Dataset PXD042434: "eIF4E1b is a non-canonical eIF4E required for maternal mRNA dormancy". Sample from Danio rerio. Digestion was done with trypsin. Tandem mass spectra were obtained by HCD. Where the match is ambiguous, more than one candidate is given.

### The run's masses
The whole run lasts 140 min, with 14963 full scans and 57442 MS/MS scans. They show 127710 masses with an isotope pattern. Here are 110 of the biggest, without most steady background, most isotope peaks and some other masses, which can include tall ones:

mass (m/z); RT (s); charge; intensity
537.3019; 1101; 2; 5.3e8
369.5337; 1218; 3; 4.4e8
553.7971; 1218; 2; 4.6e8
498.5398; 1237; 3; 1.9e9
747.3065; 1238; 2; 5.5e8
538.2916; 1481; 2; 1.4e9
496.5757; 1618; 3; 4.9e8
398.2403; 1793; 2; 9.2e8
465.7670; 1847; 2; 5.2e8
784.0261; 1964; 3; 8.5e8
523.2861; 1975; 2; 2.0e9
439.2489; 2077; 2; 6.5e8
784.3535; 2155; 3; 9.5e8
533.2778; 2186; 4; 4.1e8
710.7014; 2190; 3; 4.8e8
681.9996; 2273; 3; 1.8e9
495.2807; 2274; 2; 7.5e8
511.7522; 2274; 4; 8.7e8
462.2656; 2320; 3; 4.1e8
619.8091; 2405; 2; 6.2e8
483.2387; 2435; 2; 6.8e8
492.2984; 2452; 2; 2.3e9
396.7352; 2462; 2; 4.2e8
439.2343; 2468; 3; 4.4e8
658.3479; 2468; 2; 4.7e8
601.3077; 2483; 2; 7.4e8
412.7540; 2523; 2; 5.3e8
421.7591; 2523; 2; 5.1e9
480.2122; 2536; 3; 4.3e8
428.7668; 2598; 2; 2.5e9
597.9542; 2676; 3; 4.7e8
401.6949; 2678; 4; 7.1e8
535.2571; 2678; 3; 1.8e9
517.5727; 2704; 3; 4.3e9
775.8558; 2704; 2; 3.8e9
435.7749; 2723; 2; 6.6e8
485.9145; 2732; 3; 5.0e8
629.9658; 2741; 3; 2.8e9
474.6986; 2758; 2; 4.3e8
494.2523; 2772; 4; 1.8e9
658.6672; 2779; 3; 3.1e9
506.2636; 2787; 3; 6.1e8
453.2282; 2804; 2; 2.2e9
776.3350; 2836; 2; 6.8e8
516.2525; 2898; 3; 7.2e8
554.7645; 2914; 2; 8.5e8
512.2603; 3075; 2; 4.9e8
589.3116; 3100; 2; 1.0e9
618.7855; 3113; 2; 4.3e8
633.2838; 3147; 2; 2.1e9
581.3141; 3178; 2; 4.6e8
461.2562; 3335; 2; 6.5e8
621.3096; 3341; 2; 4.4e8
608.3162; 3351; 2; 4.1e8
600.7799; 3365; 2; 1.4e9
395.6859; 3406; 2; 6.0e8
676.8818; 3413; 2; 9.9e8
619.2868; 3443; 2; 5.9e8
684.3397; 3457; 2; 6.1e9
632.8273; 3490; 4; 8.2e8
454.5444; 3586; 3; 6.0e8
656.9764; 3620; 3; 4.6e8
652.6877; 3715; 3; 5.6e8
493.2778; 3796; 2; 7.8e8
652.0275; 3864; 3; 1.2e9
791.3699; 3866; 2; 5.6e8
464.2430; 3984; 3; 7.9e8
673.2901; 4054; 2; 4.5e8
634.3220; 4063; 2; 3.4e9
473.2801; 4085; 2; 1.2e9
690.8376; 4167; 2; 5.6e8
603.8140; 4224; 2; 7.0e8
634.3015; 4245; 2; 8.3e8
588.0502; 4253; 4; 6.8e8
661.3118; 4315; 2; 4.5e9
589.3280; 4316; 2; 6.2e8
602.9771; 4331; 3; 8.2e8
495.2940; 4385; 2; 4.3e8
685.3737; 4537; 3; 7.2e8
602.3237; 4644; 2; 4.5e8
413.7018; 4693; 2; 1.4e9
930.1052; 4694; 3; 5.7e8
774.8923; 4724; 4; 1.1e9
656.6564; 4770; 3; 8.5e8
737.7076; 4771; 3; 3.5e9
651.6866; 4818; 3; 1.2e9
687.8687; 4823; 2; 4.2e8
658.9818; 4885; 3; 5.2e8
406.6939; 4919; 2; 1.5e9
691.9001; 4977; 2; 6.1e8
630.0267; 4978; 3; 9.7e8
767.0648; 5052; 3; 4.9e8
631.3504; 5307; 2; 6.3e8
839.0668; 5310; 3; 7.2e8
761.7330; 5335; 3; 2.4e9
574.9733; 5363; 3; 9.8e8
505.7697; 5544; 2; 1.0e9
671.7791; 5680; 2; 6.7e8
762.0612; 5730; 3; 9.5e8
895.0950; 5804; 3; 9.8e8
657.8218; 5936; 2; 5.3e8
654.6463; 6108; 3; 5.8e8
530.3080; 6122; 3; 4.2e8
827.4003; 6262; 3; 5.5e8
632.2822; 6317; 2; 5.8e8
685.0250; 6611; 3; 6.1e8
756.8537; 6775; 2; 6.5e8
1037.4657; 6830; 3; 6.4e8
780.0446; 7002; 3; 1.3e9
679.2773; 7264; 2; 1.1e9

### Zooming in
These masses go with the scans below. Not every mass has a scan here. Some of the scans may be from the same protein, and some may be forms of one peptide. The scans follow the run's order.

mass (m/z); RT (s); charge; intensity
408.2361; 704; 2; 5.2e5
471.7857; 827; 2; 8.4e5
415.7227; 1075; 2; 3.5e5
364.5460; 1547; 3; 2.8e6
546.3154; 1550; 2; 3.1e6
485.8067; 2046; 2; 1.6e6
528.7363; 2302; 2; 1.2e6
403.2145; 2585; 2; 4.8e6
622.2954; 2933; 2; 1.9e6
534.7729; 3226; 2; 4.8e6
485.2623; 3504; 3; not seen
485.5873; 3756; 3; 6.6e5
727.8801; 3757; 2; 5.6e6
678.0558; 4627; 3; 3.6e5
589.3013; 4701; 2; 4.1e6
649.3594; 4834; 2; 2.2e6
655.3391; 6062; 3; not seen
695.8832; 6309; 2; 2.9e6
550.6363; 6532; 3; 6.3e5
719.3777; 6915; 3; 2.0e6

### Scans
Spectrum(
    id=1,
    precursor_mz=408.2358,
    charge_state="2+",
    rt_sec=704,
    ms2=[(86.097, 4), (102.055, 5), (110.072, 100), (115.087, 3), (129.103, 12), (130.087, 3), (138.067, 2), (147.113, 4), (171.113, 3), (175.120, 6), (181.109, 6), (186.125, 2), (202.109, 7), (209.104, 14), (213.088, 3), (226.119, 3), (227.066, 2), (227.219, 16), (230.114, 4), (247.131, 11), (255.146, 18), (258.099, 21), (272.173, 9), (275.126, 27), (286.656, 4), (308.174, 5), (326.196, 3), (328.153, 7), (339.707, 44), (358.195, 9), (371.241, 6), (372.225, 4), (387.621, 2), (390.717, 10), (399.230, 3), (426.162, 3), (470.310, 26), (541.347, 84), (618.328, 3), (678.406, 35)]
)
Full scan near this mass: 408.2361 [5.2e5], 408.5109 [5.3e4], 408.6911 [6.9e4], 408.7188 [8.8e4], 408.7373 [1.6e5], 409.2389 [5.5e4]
Possible identities:
1) HHAVVPR (firm, 99%)
Source protein: NADH dehydrogenase [ubiquinone] 1 alpha subcomplex subunit 9, mitochondrial (ndufa9a, F6NP87)
Identified fragments: 175.120 -> y1, 272.173 -> y2, 371.241 -> y3, 470.310 -> y4, 541.347 -> y5, 678.406 -> y6, 339.707 -> y6++, 275.126 -> b2, 255.146 -> y2-NH3, 328.153 -> b3-H2O, 247.131 -> a2, 399.230 -> p-H2O++, 171.113 -> int. AV, 181.109 -> int. HA-CO, 209.104 -> int. HA, 308.174 -> int. HAV, 110.072 -> imm(H)

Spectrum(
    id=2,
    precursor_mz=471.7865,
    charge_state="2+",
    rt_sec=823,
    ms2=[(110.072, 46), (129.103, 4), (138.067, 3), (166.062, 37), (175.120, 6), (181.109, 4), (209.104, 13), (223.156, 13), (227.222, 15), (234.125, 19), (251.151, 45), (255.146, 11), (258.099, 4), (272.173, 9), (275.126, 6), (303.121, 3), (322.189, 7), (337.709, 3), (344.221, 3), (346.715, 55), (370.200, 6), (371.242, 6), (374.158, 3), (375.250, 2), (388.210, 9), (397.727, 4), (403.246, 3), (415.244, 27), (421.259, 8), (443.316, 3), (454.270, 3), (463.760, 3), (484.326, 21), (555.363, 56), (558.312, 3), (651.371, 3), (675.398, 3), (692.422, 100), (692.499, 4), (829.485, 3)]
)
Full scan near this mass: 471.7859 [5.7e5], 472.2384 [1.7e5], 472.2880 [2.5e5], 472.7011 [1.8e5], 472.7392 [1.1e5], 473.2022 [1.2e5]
Possible identities:
1) IHHAIVPR (firm, 99%)
Source protein: a variant or close relative of NADH dehydrogenase [ubiquinone] 1 alpha subcomplex subunit 9, mitochondrial (ndufa9a, F6NP87)
Identified fragments: 175.120 -> y1, 272.173 -> y2, 371.242 -> y3, 484.326 -> y4, 555.363 -> y5, 692.422 -> y6, 346.715 -> y6++, 829.485 -> y7, 415.244 -> y7++, 251.151 -> b2, 388.210 -> b3, 255.146 -> y2-NH3, 675.398 -> y6-NH3, 370.200 -> b3-H2O, 223.156 -> a2, 181.109 -> int. HA-CO, 209.104 -> int. HA, 275.126 -> int. HH, 322.189 -> int. HAI, 421.259 -> int. HAIV, 110.072 -> imm(H)

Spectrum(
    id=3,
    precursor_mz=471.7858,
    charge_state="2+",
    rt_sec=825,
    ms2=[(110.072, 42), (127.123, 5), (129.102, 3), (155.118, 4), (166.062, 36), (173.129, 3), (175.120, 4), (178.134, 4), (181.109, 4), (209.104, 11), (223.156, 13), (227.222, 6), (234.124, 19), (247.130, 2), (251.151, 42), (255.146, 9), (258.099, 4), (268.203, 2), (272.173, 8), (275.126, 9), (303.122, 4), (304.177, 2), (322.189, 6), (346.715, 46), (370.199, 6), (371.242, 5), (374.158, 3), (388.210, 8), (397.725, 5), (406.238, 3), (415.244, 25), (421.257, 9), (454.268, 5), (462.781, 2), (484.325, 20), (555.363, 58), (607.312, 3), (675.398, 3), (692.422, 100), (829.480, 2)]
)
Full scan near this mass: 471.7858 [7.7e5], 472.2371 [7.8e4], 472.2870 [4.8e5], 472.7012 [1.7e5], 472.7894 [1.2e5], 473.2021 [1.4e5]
The same precursor as scan 2 and at about the same time. Recurring here: that scan's y2, y3, y4, y5, y6, y6++, y7 and y7++.
Possible identities:
1) IHHAIVPR (firm, 99%)
Source protein: a variant or close relative of NADH dehydrogenase [ubiquinone] 1 alpha subcomplex subunit 9, mitochondrial (ndufa9a, F6NP87)
Identified fragments: 175.120 -> y1, 272.173 -> y2, 371.242 -> y3, 484.325 -> y4, 555.363 -> y5, 692.422 -> y6, 346.715 -> y6++, 829.480 -> y7, 415.244 -> y7++, 251.151 -> b2, 388.210 -> b3, 255.146 -> y2-NH3, 675.398 -> y6-NH3, 370.199 -> b3-H2O, 223.156 -> a2, 462.781 -> p-H2O++, 181.109 -> int. HA-CO, 209.104 -> int. HA, 247.130 -> int. HH-CO, 275.126 -> int. HH, 322.189 -> int. HAI, 421.257 -> int. HAIV, 110.072 -> imm(H)

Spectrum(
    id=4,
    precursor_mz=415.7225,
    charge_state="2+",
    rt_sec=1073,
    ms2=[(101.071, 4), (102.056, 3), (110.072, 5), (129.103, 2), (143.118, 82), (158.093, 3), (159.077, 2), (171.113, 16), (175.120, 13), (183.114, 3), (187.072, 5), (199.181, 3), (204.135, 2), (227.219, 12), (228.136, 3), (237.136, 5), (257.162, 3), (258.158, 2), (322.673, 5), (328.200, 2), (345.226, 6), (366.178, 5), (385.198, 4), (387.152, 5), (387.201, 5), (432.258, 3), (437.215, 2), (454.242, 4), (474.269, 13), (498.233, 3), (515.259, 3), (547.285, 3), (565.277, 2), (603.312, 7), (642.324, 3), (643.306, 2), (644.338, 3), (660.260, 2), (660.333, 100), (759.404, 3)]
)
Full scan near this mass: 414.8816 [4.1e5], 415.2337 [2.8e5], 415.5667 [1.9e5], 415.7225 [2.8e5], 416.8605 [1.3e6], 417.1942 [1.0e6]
Possible identities:
1) AVGEEAVR (firm, 99%)
Source protein: NADH dehydrogenase [ubiquinone] 1 alpha subcomplex subunit 9, mitochondrial (ndufa9a, F6NP87)
Identified fragments: 175.120 -> y1, 345.226 -> y3, 474.269 -> y4, 603.312 -> y5, 660.333 -> y6, 759.404 -> y7, 171.113 -> b2, 228.136 -> b3, 158.093 -> y1-NH3, 257.162 -> y2-NH3, 328.200 -> y3-NH3, 642.324 -> y6-H2O, 643.306 -> y6-NH3, 143.118 -> a2, 159.077 -> int. GE-CO, 187.072 -> int. GE, 387.152 -> int. GEEA, 102.056 -> imm(E)

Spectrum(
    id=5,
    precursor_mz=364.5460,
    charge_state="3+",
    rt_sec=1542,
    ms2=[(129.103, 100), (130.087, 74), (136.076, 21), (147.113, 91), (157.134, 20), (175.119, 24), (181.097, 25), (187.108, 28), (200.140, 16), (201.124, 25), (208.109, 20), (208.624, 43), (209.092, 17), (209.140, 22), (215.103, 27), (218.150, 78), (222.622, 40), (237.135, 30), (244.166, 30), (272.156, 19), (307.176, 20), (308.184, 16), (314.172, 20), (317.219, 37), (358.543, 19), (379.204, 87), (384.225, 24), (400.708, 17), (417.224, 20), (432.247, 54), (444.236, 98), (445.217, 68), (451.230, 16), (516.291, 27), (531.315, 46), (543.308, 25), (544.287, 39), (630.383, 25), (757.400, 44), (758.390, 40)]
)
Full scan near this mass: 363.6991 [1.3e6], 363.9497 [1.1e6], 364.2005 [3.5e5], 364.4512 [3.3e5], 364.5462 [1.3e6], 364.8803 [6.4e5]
Possible identities:
1) QPVHVVDVAK (firm, 99%)
Source protein: NADH dehydrogenase [ubiquinone] 1 alpha subcomplex subunit 9, mitochondrial (ndufa9a, F6NP87)
Identified fragments: 147.113 -> y1, 218.150 -> y2, 317.219 -> y3, 432.247 -> y4, 531.315 -> y5, 630.383 -> y6, 384.225 -> y7++, 129.103 -> y1-H2O, 130.087 -> y1-NH3, 200.140 -> y2-H2O, 201.124 -> y2-NH3, 208.109 -> b2-H2O, 209.092 -> b2-NH3, 307.176 -> b3-H2O, 444.236 -> b4-H2O, 445.217 -> b4-NH3, 222.622 -> b4-H2O++, 543.308 -> b5-H2O, 544.287 -> b5-NH3, 272.156 -> b5-H2O++, 757.400 -> b7-H2O, 758.390 -> b7-NH3, 379.204 -> b7-H2O++, 358.543 -> p-H2O+++, 187.108 -> int. VD-CO, 209.140 -> int. VH-CO, 215.103 -> int. VD, 237.135 -> int. VH, 314.172 -> int. VVD, 451.230 -> int. HVVD

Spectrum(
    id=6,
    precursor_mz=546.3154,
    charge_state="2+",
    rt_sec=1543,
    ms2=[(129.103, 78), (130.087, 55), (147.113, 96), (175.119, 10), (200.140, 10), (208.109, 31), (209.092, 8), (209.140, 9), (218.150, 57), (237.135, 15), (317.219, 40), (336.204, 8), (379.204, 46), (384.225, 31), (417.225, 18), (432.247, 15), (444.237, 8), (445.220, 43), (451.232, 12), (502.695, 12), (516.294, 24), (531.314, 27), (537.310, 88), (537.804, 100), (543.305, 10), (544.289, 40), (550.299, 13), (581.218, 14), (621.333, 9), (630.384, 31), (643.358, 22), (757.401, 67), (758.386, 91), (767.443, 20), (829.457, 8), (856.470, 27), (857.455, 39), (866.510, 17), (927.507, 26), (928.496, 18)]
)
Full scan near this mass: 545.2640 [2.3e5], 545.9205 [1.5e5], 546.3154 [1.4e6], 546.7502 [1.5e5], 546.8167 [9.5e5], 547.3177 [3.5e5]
The same neutral mass as scan 5, at another charge and at about the same time. Recurring here: scan 5's y1, y2, y3, y4, y5, y6 and y7++.
Possible identities:
1) QPVHVVDVAK (firm, 99%)
Source protein: NADH dehydrogenase [ubiquinone] 1 alpha subcomplex subunit 9, mitochondrial (ndufa9a, F6NP87)
Identified fragments: 147.113 -> y1, 218.150 -> y2, 317.219 -> y3, 432.247 -> y4, 531.314 -> y5, 630.384 -> y6, 767.443 -> y7, 384.225 -> y7++, 866.510 -> y8, 129.103 -> y1-H2O, 130.087 -> y1-NH3, 200.140 -> y2-H2O, 208.109 -> b2-H2O, 209.092 -> b2-NH3, 444.237 -> b4-H2O, 445.220 -> b4-NH3, 543.305 -> b5-H2O, 544.289 -> b5-NH3, 643.358 -> b6-NH3, 757.401 -> b7-H2O, 758.386 -> b7-NH3, 379.204 -> b7-H2O++, 856.470 -> b8-H2O, 857.455 -> b8-NH3, 927.507 -> b9-H2O, 928.496 -> b9-NH3, 537.310 -> p-H2O++, 537.804 -> p-NH3++, 209.140 -> int. VH-CO, 237.135 -> int. VH, 336.204 -> int. VHV, 451.232 -> int. HVVD

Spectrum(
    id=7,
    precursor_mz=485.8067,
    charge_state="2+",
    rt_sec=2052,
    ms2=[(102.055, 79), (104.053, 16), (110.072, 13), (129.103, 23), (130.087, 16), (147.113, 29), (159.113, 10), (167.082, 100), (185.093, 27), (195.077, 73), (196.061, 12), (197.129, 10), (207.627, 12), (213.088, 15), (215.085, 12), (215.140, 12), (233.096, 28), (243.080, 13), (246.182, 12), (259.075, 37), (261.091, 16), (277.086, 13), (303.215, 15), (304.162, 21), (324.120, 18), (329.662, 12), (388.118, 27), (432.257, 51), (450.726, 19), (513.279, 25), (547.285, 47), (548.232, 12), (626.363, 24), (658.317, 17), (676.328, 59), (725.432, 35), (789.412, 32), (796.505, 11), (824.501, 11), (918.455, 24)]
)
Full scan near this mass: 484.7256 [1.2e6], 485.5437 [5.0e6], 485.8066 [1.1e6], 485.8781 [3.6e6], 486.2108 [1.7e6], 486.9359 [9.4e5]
Possible identities: no reliable match
A peptide near this m/z would explain some peaks: EMEM(ox)ELEDERK/3 at m/z 485.54, with 147.113 -> y1, 261.091 -> b2, 303.215 -> y2, 432.257 -> y3, 547.285 -> y4, 676.328 -> y5, 789.412 -> y6, 918.455 -> y7

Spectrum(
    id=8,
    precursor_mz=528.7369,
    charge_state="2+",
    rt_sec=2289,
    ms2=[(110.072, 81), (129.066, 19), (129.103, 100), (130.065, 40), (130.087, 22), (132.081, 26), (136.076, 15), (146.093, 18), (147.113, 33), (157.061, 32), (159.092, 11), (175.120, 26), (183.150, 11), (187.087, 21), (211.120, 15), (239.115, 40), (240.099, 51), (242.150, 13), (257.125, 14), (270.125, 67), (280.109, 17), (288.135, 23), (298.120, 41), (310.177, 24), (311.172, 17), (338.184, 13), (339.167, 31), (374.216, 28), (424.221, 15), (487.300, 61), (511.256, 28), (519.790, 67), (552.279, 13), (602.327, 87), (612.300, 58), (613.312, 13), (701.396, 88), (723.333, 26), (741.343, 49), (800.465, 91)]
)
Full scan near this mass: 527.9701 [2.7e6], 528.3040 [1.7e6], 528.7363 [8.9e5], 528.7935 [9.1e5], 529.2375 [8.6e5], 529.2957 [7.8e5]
Possible identities:
1) EWETSNYK (firm, 99%)
Source protein: NADH dehydrogenase [ubiquinone] 1 alpha subcomplex subunit 9, mitochondrial (ndufa9a, F6NP87)
Identified fragments: 147.113 -> y1, 310.177 -> y2, 424.221 -> y3, 511.256 -> y4, 612.300 -> y5, 741.343 -> y6, 129.103 -> y1-H2O, 130.087 -> y1-NH3, 723.333 -> y6-H2O, 298.120 -> b2-H2O, 288.135 -> a2, 136.076 -> imm(Y), 159.092 -> imm(W)

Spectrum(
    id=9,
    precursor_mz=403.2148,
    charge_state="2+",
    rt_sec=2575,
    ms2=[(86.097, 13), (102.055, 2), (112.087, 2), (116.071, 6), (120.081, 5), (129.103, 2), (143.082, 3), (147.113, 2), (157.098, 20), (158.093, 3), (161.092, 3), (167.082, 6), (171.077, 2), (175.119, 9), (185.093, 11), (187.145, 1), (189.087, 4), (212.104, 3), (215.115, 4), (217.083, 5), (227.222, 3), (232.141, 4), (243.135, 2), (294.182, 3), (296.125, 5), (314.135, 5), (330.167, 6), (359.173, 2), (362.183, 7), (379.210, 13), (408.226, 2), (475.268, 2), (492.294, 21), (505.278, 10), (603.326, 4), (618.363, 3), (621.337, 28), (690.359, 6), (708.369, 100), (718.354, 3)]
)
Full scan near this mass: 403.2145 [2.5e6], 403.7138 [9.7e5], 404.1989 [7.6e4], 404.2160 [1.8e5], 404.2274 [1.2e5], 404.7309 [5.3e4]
Possible identities:
1) PSELFGR (firm, 99%)
Source protein: NADH dehydrogenase [ubiquinone] 1 alpha subcomplex subunit 9, mitochondrial (ndufa9a, F6NP87)
Identified fragments: 175.119 -> y1, 232.141 -> y2, 379.210 -> y3, 492.294 -> y4, 621.337 -> y5, 708.369 -> y6, 185.093 -> b2, 314.135 -> b3, 158.093 -> y1-NH3, 215.115 -> y2-NH3, 362.183 -> y3-NH3, 475.268 -> y4-NH3, 603.326 -> y5-H2O, 690.359 -> y6-H2O, 167.082 -> b2-H2O, 296.125 -> b3-H2O, 157.098 -> a2, 189.087 -> int. SE-CO, 217.083 -> int. SE, 243.135 -> int. EL, 330.167 -> int. SEL, 86.097 -> imm(L/I), 102.055 -> imm(E), 112.087 -> imm(R-NH3), 120.081 -> imm(F)

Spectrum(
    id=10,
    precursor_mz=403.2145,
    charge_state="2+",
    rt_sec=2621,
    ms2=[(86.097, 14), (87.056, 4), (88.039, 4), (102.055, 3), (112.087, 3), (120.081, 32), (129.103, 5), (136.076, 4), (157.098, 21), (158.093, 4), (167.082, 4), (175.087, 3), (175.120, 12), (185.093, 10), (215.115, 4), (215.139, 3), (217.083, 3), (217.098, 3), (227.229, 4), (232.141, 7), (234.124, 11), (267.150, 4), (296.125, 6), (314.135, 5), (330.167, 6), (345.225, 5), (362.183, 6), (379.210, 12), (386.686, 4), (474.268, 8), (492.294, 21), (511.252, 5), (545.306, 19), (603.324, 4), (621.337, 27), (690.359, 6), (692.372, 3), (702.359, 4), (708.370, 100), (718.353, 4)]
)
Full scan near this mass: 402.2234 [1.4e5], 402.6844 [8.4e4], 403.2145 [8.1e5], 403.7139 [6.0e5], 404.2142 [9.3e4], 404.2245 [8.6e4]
Same precursor as scan 9. The peaks in common include scan 9's b2, b3, y1, y2, y3, y4, y5 and y6.
Possible identities:
1) PSELFGR (firm, 99%)
Source protein: NADH dehydrogenase [ubiquinone] 1 alpha subcomplex subunit 9, mitochondrial (ndufa9a, F6NP87)
Identified fragments: 175.120 -> y1, 232.141 -> y2, 379.210 -> y3, 492.294 -> y4, 621.337 -> y5, 708.370 -> y6, 185.093 -> b2, 314.135 -> b3, 158.093 -> y1-NH3, 215.115 -> y2-NH3, 362.183 -> y3-NH3, 603.324 -> y5-H2O, 690.359 -> y6-H2O, 167.082 -> b2-H2O, 296.125 -> b3-H2O, 157.098 -> a2, 217.083 -> int. SE, 330.167 -> int. SEL, 86.097 -> imm(L/I), 102.055 -> imm(E), 112.087 -> imm(R-NH3), 120.081 -> imm(F)

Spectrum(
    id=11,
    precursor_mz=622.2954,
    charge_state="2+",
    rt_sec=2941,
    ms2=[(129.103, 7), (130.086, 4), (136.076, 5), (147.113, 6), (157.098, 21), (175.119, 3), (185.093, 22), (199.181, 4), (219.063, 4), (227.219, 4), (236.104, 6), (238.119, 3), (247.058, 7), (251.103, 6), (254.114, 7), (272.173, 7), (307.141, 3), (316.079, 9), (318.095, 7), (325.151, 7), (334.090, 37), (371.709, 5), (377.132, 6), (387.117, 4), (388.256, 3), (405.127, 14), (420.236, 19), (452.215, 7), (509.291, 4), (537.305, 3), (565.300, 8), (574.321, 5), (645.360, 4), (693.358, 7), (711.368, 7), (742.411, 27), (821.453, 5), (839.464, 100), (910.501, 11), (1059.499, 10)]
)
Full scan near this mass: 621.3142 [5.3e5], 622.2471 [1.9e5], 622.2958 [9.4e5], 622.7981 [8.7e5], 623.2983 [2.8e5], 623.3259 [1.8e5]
Possible identities:
1) SPC[+45.9877]APPAGELQK (good, 90%)
Source protein: N-alpha-acetyltransferase 50 (naa50, Q6DBY2)
Identified fragments: 147.113 -> y1, 388.256 -> y3, 574.321 -> y5, 645.360 -> y6, 742.411 -> y7, 371.709 -> y7++, 839.464 -> y8, 420.236 -> y8++, 910.501 -> y9, 1059.499 -> y10, 185.093 -> b2, 334.090 -> b3, 405.127 -> b4, 129.103 -> y1-H2O, 130.086 -> y1-NH3, 821.453 -> y8-H2O, 316.079 -> b3-H2O, 387.117 -> b4-H2O, 157.098 -> a2, 377.132 -> a4, 219.063 -> int. PC[+45.9877]-CO, 247.058 -> int. PC[+45.9877], 318.095 -> int. PC[+45.9877]A, 452.215 -> int. PPAGE, 565.300 -> int. PPAGEL

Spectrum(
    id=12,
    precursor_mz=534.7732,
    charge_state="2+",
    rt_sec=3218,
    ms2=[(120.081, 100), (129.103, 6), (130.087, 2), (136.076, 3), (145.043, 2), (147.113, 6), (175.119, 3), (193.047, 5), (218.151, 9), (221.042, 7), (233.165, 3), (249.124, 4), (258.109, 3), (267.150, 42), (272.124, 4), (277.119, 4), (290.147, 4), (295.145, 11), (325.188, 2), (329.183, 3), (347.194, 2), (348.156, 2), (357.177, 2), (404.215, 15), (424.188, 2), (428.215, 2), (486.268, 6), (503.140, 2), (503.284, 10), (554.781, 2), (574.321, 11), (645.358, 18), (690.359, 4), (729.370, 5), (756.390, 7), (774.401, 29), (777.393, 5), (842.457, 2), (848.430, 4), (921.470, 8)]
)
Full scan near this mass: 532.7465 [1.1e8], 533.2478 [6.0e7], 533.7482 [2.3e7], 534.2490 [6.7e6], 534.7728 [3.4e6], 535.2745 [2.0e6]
Possible identities:
1) FFEAAVGEAK (firm, 99%)
Source protein: NADH dehydrogenase [ubiquinone] 1 alpha subcomplex subunit 9, mitochondrial (ndufa9a, F6NP87)
Identified fragments: 147.113 -> y1, 218.151 -> y2, 347.194 -> y3, 404.215 -> y4, 503.284 -> y5, 574.321 -> y6, 645.358 -> y7, 774.401 -> y8, 921.470 -> y9, 295.145 -> b2, 424.188 -> b3, 129.103 -> y1-H2O, 130.087 -> y1-NH3, 329.183 -> y3-H2O, 756.390 -> y8-H2O, 267.150 -> a2, 249.124 -> int. FE-CO, 258.109 -> int. GEA, 272.124 -> int. EAA, 277.119 -> int. FE, 348.156 -> int. FEA, 357.177 -> int. AVGE, 120.081 -> imm(F)

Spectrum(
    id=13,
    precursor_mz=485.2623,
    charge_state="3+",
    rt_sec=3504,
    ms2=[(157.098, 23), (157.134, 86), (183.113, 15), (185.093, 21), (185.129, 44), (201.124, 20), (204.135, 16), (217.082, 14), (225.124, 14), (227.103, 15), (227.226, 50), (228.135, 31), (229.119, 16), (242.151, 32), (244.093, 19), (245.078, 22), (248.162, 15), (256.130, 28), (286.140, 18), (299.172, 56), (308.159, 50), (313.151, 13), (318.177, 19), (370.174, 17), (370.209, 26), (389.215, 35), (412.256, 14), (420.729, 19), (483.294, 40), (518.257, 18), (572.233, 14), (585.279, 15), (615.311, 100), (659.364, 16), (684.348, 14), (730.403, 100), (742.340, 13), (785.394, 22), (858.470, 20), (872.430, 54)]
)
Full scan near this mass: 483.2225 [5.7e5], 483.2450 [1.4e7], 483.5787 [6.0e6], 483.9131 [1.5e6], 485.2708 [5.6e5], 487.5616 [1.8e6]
Possible identities:
1) AIINAIQDPEANGK (firm, 99%)
Source protein: NADH dehydrogenase [ubiquinone] 1 alpha subcomplex subunit 9, mitochondrial (ndufa9a, F6NP87)
Identified fragments: 204.135 -> y2, 318.177 -> y3, 389.215 -> y4, 518.257 -> y5, 615.311 -> y6, 308.159 -> y6++, 185.129 -> b2, 412.256 -> b4, 483.294 -> b5, 157.134 -> a2, 299.172 -> int. INA

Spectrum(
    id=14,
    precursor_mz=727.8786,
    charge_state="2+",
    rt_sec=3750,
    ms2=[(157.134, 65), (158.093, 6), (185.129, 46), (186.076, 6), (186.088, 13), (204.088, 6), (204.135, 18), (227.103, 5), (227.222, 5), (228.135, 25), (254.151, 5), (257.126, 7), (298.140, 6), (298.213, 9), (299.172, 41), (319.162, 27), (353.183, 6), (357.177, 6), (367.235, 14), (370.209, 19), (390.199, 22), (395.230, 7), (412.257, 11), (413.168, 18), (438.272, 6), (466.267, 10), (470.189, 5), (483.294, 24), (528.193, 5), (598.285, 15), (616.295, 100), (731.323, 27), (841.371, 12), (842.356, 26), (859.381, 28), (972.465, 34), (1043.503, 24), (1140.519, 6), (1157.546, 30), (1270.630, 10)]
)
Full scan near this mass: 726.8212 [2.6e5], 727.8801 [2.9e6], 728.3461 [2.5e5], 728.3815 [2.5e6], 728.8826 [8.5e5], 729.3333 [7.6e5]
Compared with scan 13, this peptide measures about 0.98 Da heavier. The peaks in common include scan 13's b2, b4, b5 and y2. Shifted by that mass: scan 13's y3 to 319.162, y4 to 390.199, y6 to 616.295.
Possible identities:
1) AIINAIQDPEAN(deam)GK (firm, 99%)
Source protein: NADH dehydrogenase [ubiquinone] 1 alpha subcomplex subunit 9, mitochondrial (ndufa9a, F6NP87)
Identified fragments: 204.135 -> y2, 319.162 -> y3, 390.199 -> y4, 616.295 -> y6, 731.323 -> y7, 859.381 -> y8, 972.465 -> y9, 1043.503 -> y10, 1157.546 -> y11, 1270.630 -> y12, 185.129 -> b2, 298.213 -> b3, 412.257 -> b4, 483.294 -> b5, 598.285 -> y6-H2O, 841.371 -> y8-H2O, 842.356 -> y8-NH3, 1140.519 -> y11-NH3, 395.230 -> b4-NH3, 466.267 -> b5-NH3, 157.134 -> a2, 158.093 -> int. NA-CO, 186.088 -> int. NA, 227.103 -> int. PE, 228.135 -> int. IN, 298.140 -> int. PEA, 299.172 -> int. INA, 357.177 -> int. IQD, 413.168 -> int. DPEA, 470.189 -> int. QDPE

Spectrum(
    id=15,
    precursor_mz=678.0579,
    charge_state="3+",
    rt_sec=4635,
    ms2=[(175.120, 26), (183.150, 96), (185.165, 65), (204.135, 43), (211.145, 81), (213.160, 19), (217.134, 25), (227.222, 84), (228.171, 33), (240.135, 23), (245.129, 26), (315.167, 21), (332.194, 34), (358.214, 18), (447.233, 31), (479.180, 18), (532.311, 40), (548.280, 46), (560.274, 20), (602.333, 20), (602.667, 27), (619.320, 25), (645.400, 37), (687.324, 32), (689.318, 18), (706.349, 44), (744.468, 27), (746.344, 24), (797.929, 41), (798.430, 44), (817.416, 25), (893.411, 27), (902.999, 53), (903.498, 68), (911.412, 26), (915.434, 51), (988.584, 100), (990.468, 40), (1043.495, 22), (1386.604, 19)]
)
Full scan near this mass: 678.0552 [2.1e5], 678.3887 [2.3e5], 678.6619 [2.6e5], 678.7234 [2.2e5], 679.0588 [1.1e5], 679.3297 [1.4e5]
Possible identities:
1) VKPLFSDEKPFVLSIQGK (good, 90%)
Source protein: Epithelial cell adhesion molecule (epcam, A0AC58H463)
Identified fragments: 204.135 -> y2, 332.194 -> y3, 532.311 -> y5, 645.400 -> y6, 744.468 -> y7, 988.584 -> y9, 797.929 -> y14++, 902.999 -> y16++, 602.333 -> y16+++, 228.171 -> b2, 315.167 -> y3-NH3, 211.145 -> b2-NH3, 358.214 -> int. PLF, 479.180 -> int. FSDE, 560.274 -> int. PLFSD, 689.318 -> int. PLFSDE, 602.667 -> y16+++ M+1, 798.430 -> y14++ M+1, 903.498 -> y16++ M+1

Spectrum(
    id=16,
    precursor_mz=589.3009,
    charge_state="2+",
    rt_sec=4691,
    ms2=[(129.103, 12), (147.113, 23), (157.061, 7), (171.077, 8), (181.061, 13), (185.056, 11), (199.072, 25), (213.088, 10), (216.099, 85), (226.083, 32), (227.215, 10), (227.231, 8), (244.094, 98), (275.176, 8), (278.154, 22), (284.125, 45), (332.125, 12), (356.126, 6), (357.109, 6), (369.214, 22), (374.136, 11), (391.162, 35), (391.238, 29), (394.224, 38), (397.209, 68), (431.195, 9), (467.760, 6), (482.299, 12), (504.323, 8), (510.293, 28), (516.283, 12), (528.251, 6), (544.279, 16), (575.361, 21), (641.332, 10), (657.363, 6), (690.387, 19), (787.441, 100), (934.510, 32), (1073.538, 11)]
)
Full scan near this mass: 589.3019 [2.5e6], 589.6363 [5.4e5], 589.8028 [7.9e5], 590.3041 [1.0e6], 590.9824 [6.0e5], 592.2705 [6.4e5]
Possible identities:
1) NEFPDAIIMK (firm, 99%)
Source protein: NADH dehydrogenase [ubiquinone] 1 alpha subcomplex subunit 9, mitochondrial (ndufa9a, F6NP87)
Identified fragments: 147.113 -> y1, 278.154 -> y2, 391.238 -> y3, 504.323 -> y4, 575.361 -> y5, 690.387 -> y6, 787.441 -> y7, 394.224 -> y7++, 934.510 -> y8, 467.760 -> y8++, 244.094 -> b2, 391.162 -> b3, 129.103 -> y1-H2O, 226.083 -> b2-H2O, 374.136 -> b3-NH3, 216.099 -> a2, 213.088 -> int. PD, 284.125 -> int. PDA, 397.209 -> int. PDAI, 431.195 -> int. FPDA, 510.293 -> int. PDAII, 641.332 -> int. PDAIIM

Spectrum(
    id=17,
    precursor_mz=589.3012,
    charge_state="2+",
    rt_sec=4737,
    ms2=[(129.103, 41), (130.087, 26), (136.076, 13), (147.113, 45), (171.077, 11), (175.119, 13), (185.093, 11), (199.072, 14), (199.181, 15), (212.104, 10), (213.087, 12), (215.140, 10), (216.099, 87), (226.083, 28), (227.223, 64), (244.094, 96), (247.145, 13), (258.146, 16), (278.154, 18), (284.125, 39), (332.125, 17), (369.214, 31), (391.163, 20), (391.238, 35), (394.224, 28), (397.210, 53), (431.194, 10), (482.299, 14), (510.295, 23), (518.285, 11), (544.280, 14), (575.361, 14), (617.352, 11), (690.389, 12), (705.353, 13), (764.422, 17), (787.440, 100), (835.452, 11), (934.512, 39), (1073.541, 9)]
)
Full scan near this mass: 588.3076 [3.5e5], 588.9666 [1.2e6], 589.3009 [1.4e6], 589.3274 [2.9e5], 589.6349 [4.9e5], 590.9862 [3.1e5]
Same precursor as scan 16. Shared peaks include scan 16's y1, y2, y3, y5, y6, y7, y7++ and y8.
Possible identities:
1) NEFPDAIIMK (firm, 99%)
Source protein: NADH dehydrogenase [ubiquinone] 1 alpha subcomplex subunit 9, mitochondrial (ndufa9a, F6NP87)
Identified fragments: 147.113 -> y1, 278.154 -> y2, 391.238 -> y3, 575.361 -> y5, 690.389 -> y6, 787.440 -> y7, 394.224 -> y7++, 934.512 -> y8, 244.094 -> b2, 391.163 -> b3, 129.103 -> y1-H2O, 130.087 -> y1-NH3, 226.083 -> b2-H2O, 216.099 -> a2, 185.093 -> int. PD-CO, 213.087 -> int. PD, 284.125 -> int. PDA, 397.210 -> int. PDAI, 431.194 -> int. FPDA, 510.295 -> int. PDAII

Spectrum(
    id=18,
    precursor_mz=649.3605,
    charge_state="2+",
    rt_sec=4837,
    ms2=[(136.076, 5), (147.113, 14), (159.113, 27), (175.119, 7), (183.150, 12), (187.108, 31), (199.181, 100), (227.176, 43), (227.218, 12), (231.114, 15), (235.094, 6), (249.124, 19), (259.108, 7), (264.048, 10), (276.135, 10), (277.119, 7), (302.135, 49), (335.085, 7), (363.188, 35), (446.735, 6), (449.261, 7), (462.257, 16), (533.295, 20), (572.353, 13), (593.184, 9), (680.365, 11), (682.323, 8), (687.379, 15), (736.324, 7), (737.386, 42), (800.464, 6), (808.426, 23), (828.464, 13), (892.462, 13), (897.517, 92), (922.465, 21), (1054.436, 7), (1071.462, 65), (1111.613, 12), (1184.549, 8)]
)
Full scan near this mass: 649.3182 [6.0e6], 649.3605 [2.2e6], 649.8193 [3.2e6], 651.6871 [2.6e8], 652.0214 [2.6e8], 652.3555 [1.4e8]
Possible identities:
1) SVDVPIDVANLR (firm, 99%)
Source protein: Epithelial cell adhesion molecule (epcam, A0AC58H463)
Identified fragments: 175.119 -> y1, 572.353 -> y5, 687.379 -> y6, 800.464 -> y7, 897.517 -> y8, 449.261 -> y8++, 1111.613 -> y10, 187.108 -> b2, 302.135 -> b3, 159.113 -> a2

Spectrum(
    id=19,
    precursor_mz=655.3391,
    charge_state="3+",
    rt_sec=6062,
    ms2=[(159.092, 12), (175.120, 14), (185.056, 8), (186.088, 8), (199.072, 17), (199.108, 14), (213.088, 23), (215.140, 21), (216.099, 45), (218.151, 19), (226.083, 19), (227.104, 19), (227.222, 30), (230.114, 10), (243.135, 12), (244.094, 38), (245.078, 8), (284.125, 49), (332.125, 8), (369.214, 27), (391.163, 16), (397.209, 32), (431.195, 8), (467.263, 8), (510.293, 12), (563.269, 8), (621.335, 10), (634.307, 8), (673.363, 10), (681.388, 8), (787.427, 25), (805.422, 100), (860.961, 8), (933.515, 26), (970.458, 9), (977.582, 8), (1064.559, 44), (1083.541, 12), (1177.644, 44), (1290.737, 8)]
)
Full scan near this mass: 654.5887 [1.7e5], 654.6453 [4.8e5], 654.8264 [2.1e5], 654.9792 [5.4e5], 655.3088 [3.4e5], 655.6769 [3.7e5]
Compared with scan 17, the neutral mass is about 786.41 Da heavier. The peaks in common include scan 17's b2 and b3. Moved by the same mass, divided by the ion's charge: that scan's y1 to 933.515 (y8 here), y2 to 1064.559 (y9 here), y3 to 1177.644 (y10 here), y7++ to 787.427 (y14++ here).
Possible identities:
1) NEFPDAIIMKPSELFGR (firm, 99%)
Source protein: NADH dehydrogenase [ubiquinone] 1 alpha subcomplex subunit 9, mitochondrial (ndufa9a, F6NP87)
Identified fragments: 175.120 -> y1, 621.335 -> y5, 805.422 -> y7, 933.515 -> y8, 467.263 -> y8++, 1064.559 -> y9, 1177.644 -> y10, 1290.737 -> y11, 681.388 -> y12++, 787.427 -> y14++, 860.961 -> y15++, 244.094 -> b2, 391.163 -> b3, 226.083 -> b2-H2O, 216.099 -> a2, 213.088 -> int. PD, 215.140 -> int. EL-CO, 243.135 -> int. EL, 284.125 -> int. PDA, 397.209 -> int. PDAI, 431.195 -> int. FPDA, 510.293 -> int. PDAII

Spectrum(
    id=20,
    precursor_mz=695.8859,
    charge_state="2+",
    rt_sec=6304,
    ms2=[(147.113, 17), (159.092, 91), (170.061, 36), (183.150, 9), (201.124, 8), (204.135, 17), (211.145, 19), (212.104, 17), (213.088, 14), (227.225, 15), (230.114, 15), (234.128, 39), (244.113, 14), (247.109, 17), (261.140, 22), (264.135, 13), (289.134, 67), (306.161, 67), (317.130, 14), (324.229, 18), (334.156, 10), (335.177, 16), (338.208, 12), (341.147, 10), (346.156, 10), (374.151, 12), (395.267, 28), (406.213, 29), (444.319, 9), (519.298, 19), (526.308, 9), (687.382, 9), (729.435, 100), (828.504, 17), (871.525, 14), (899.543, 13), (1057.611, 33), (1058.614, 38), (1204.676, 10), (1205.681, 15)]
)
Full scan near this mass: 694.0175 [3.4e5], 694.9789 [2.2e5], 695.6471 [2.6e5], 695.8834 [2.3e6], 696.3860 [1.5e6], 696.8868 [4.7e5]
Possible identities:
1) WFGTAVPLIAMGK (firm, 99%)
Source protein: NADH dehydrogenase [ubiquinone] 1 alpha subcomplex subunit 9, mitochondrial (ndufa9a, F6NP87)
Identified fragments: 147.113 -> y1, 204.135 -> y2, 335.177 -> y3, 406.213 -> y4, 519.298 -> y5, 729.435 -> y7, 828.504 -> y8, 899.543 -> y9, 1057.611 -> y11, 1204.676 -> y12, 334.156 -> b2, 306.161 -> a2, 183.150 -> int. PL-CO, 211.145 -> int. PL, 212.104 -> int. GTA-H2O, 230.114 -> int. GTA, 324.229 -> int. PLI, 395.267 -> int. PLIA, 526.308 -> int. PLIAM, 159.092 -> imm(W), 1058.614 -> y11 M+1, 1205.681 -> y12 M+1

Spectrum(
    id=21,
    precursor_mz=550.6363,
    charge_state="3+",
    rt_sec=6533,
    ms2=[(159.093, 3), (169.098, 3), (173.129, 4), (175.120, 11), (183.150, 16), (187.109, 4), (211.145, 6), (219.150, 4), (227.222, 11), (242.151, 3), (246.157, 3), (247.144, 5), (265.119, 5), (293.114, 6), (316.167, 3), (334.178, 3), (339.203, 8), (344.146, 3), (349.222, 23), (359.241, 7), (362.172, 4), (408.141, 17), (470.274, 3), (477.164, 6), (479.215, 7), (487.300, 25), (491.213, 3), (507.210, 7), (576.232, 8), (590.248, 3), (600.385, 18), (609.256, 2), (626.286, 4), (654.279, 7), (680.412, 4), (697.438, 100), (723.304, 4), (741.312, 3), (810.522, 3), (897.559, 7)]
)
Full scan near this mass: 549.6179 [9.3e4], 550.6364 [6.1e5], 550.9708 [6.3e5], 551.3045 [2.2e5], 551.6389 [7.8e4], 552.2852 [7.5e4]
Possible identities:
1) YEDVFVSIPLQIAR (firm, 99%)
Source protein: NADH dehydrogenase [ubiquinone] 1 alpha subcomplex subunit 9, mitochondrial (ndufa9a, F6NP87)
Identified fragments: 175.120 -> y1, 246.157 -> y2, 359.241 -> y3, 487.300 -> y4, 600.385 -> y5, 697.438 -> y6, 349.222 -> y6++, 810.522 -> y7, 897.559 -> y8, 293.114 -> b2, 408.141 -> b3, 507.210 -> b4, 654.279 -> b5, 470.274 -> y4-NH3, 680.412 -> y6-NH3, 265.119 -> a2, 479.215 -> a4, 626.286 -> a5, 169.098 -> int. VS-H2O, 183.150 -> int. IP-CO, 187.109 -> int. VS, 211.145 -> int. IP, 219.150 -> int. VF-CO, 242.151 -> int. LQ, 247.144 -> int. VF, 316.167 -> int. FVS-H2O, 334.178 -> int. FVS, 339.203 -> int. PLQ, 344.146 -> int. EDV, 362.172 -> int. DVF, 491.213 -> int. EDVF

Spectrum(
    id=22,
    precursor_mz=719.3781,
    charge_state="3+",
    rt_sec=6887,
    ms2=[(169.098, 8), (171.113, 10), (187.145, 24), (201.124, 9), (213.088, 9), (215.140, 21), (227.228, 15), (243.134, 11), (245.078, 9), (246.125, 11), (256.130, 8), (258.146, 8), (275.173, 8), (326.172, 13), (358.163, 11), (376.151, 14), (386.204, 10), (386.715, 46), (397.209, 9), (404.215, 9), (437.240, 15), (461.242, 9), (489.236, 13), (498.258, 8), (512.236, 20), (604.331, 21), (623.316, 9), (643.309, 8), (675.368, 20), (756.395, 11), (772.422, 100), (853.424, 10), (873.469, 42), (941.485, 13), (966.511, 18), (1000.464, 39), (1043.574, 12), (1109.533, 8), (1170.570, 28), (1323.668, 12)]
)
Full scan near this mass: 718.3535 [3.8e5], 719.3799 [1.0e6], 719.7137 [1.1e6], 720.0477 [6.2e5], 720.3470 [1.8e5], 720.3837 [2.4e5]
Possible identities:
1) YPDLPGLEDLGITPASIEQK (firm, 99%)
Source protein: NADH dehydrogenase [ubiquinone] 1 alpha subcomplex subunit 9, mitochondrial (ndufa9a, F6NP87)
Identified fragments: 275.173 -> y2, 404.215 -> y3, 604.331 -> y5, 675.368 -> y6, 772.422 -> y7, 386.715 -> y7++, 873.469 -> y8, 437.240 -> y8++, 1043.574 -> y10, 376.151 -> b3, 489.236 -> b4, 643.309 -> b6, 756.395 -> b7, 1000.464 -> b9, 1170.570 -> b11, 258.146 -> y2-NH3, 386.204 -> y3-H2O, 461.242 -> a4, 169.098 -> int. PA, 171.113 -> int. GL, 187.145 -> int. IT-CO, 201.124 -> int. SI, 213.088 -> int. PD, 215.140 -> int. IT, 243.134 -> int. LE, 245.078 -> int. ED, 256.130 -> int. PAS, 326.172 -> int. PDL, 358.163 -> int. LED, 397.209 -> int. PGLE, 498.258 -> int. PASIE, 512.236 -> int. PGLED

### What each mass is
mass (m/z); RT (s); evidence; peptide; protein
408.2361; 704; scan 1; HHAVVPR; ndufa9a
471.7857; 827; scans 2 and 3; IHHAIVPR; a variant or close relative of ndufa9a
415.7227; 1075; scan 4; AVGEEAVR; ndufa9a
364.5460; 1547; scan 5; QPVHVVDVAK; ndufa9a
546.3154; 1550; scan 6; QPVHVVDVAK; ndufa9a
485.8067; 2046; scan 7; unassigned; -
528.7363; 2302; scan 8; EWETSNYK; ndufa9a
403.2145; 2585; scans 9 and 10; PSELFGR; ndufa9a
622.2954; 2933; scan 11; SPC[+45.9877]APPAGELQK; naa50
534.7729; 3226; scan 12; FFEAAVGEAK; ndufa9a
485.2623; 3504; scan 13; AIINAIQDPEANGK; ndufa9a
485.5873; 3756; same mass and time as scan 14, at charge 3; AIINAIQDPEAN(deam)GK; ndufa9a
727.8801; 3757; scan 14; AIINAIQDPEAN(deam)GK; ndufa9a
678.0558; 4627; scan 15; VKPLFSDEKPFVLSIQGK; epcam
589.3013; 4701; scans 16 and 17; NEFPDAIIMK; ndufa9a
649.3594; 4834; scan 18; SVDVPIDVANLR; epcam
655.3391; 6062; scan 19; NEFPDAIIMKPSELFGR; ndufa9a
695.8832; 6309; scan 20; WFGTAVPLIAMGK; ndufa9a
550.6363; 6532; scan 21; YEDVFVSIPLQIAR; ndufa9a
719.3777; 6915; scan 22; YPDLPGLEDLGITPASIEQK; ndufa9a

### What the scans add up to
- Scans 1, 2, 3, 4, 5, 6, 8, 9, 10, 12, 13, 14, 16, 17, 19, 20, 21 and 22: 13 peptides of NADH dehydrogenase [ubiquinone] 1 alpha subcomplex subunit 9, mitochondrial (ndufa9a, F6NP87) or of its close relatives.
- Scans 15 and 18: 2 peptides of Epithelial cell adhesion molecule (epcam, A0AC58H463). These scans cover residues 148-159 and 217-234 of its 303 residues.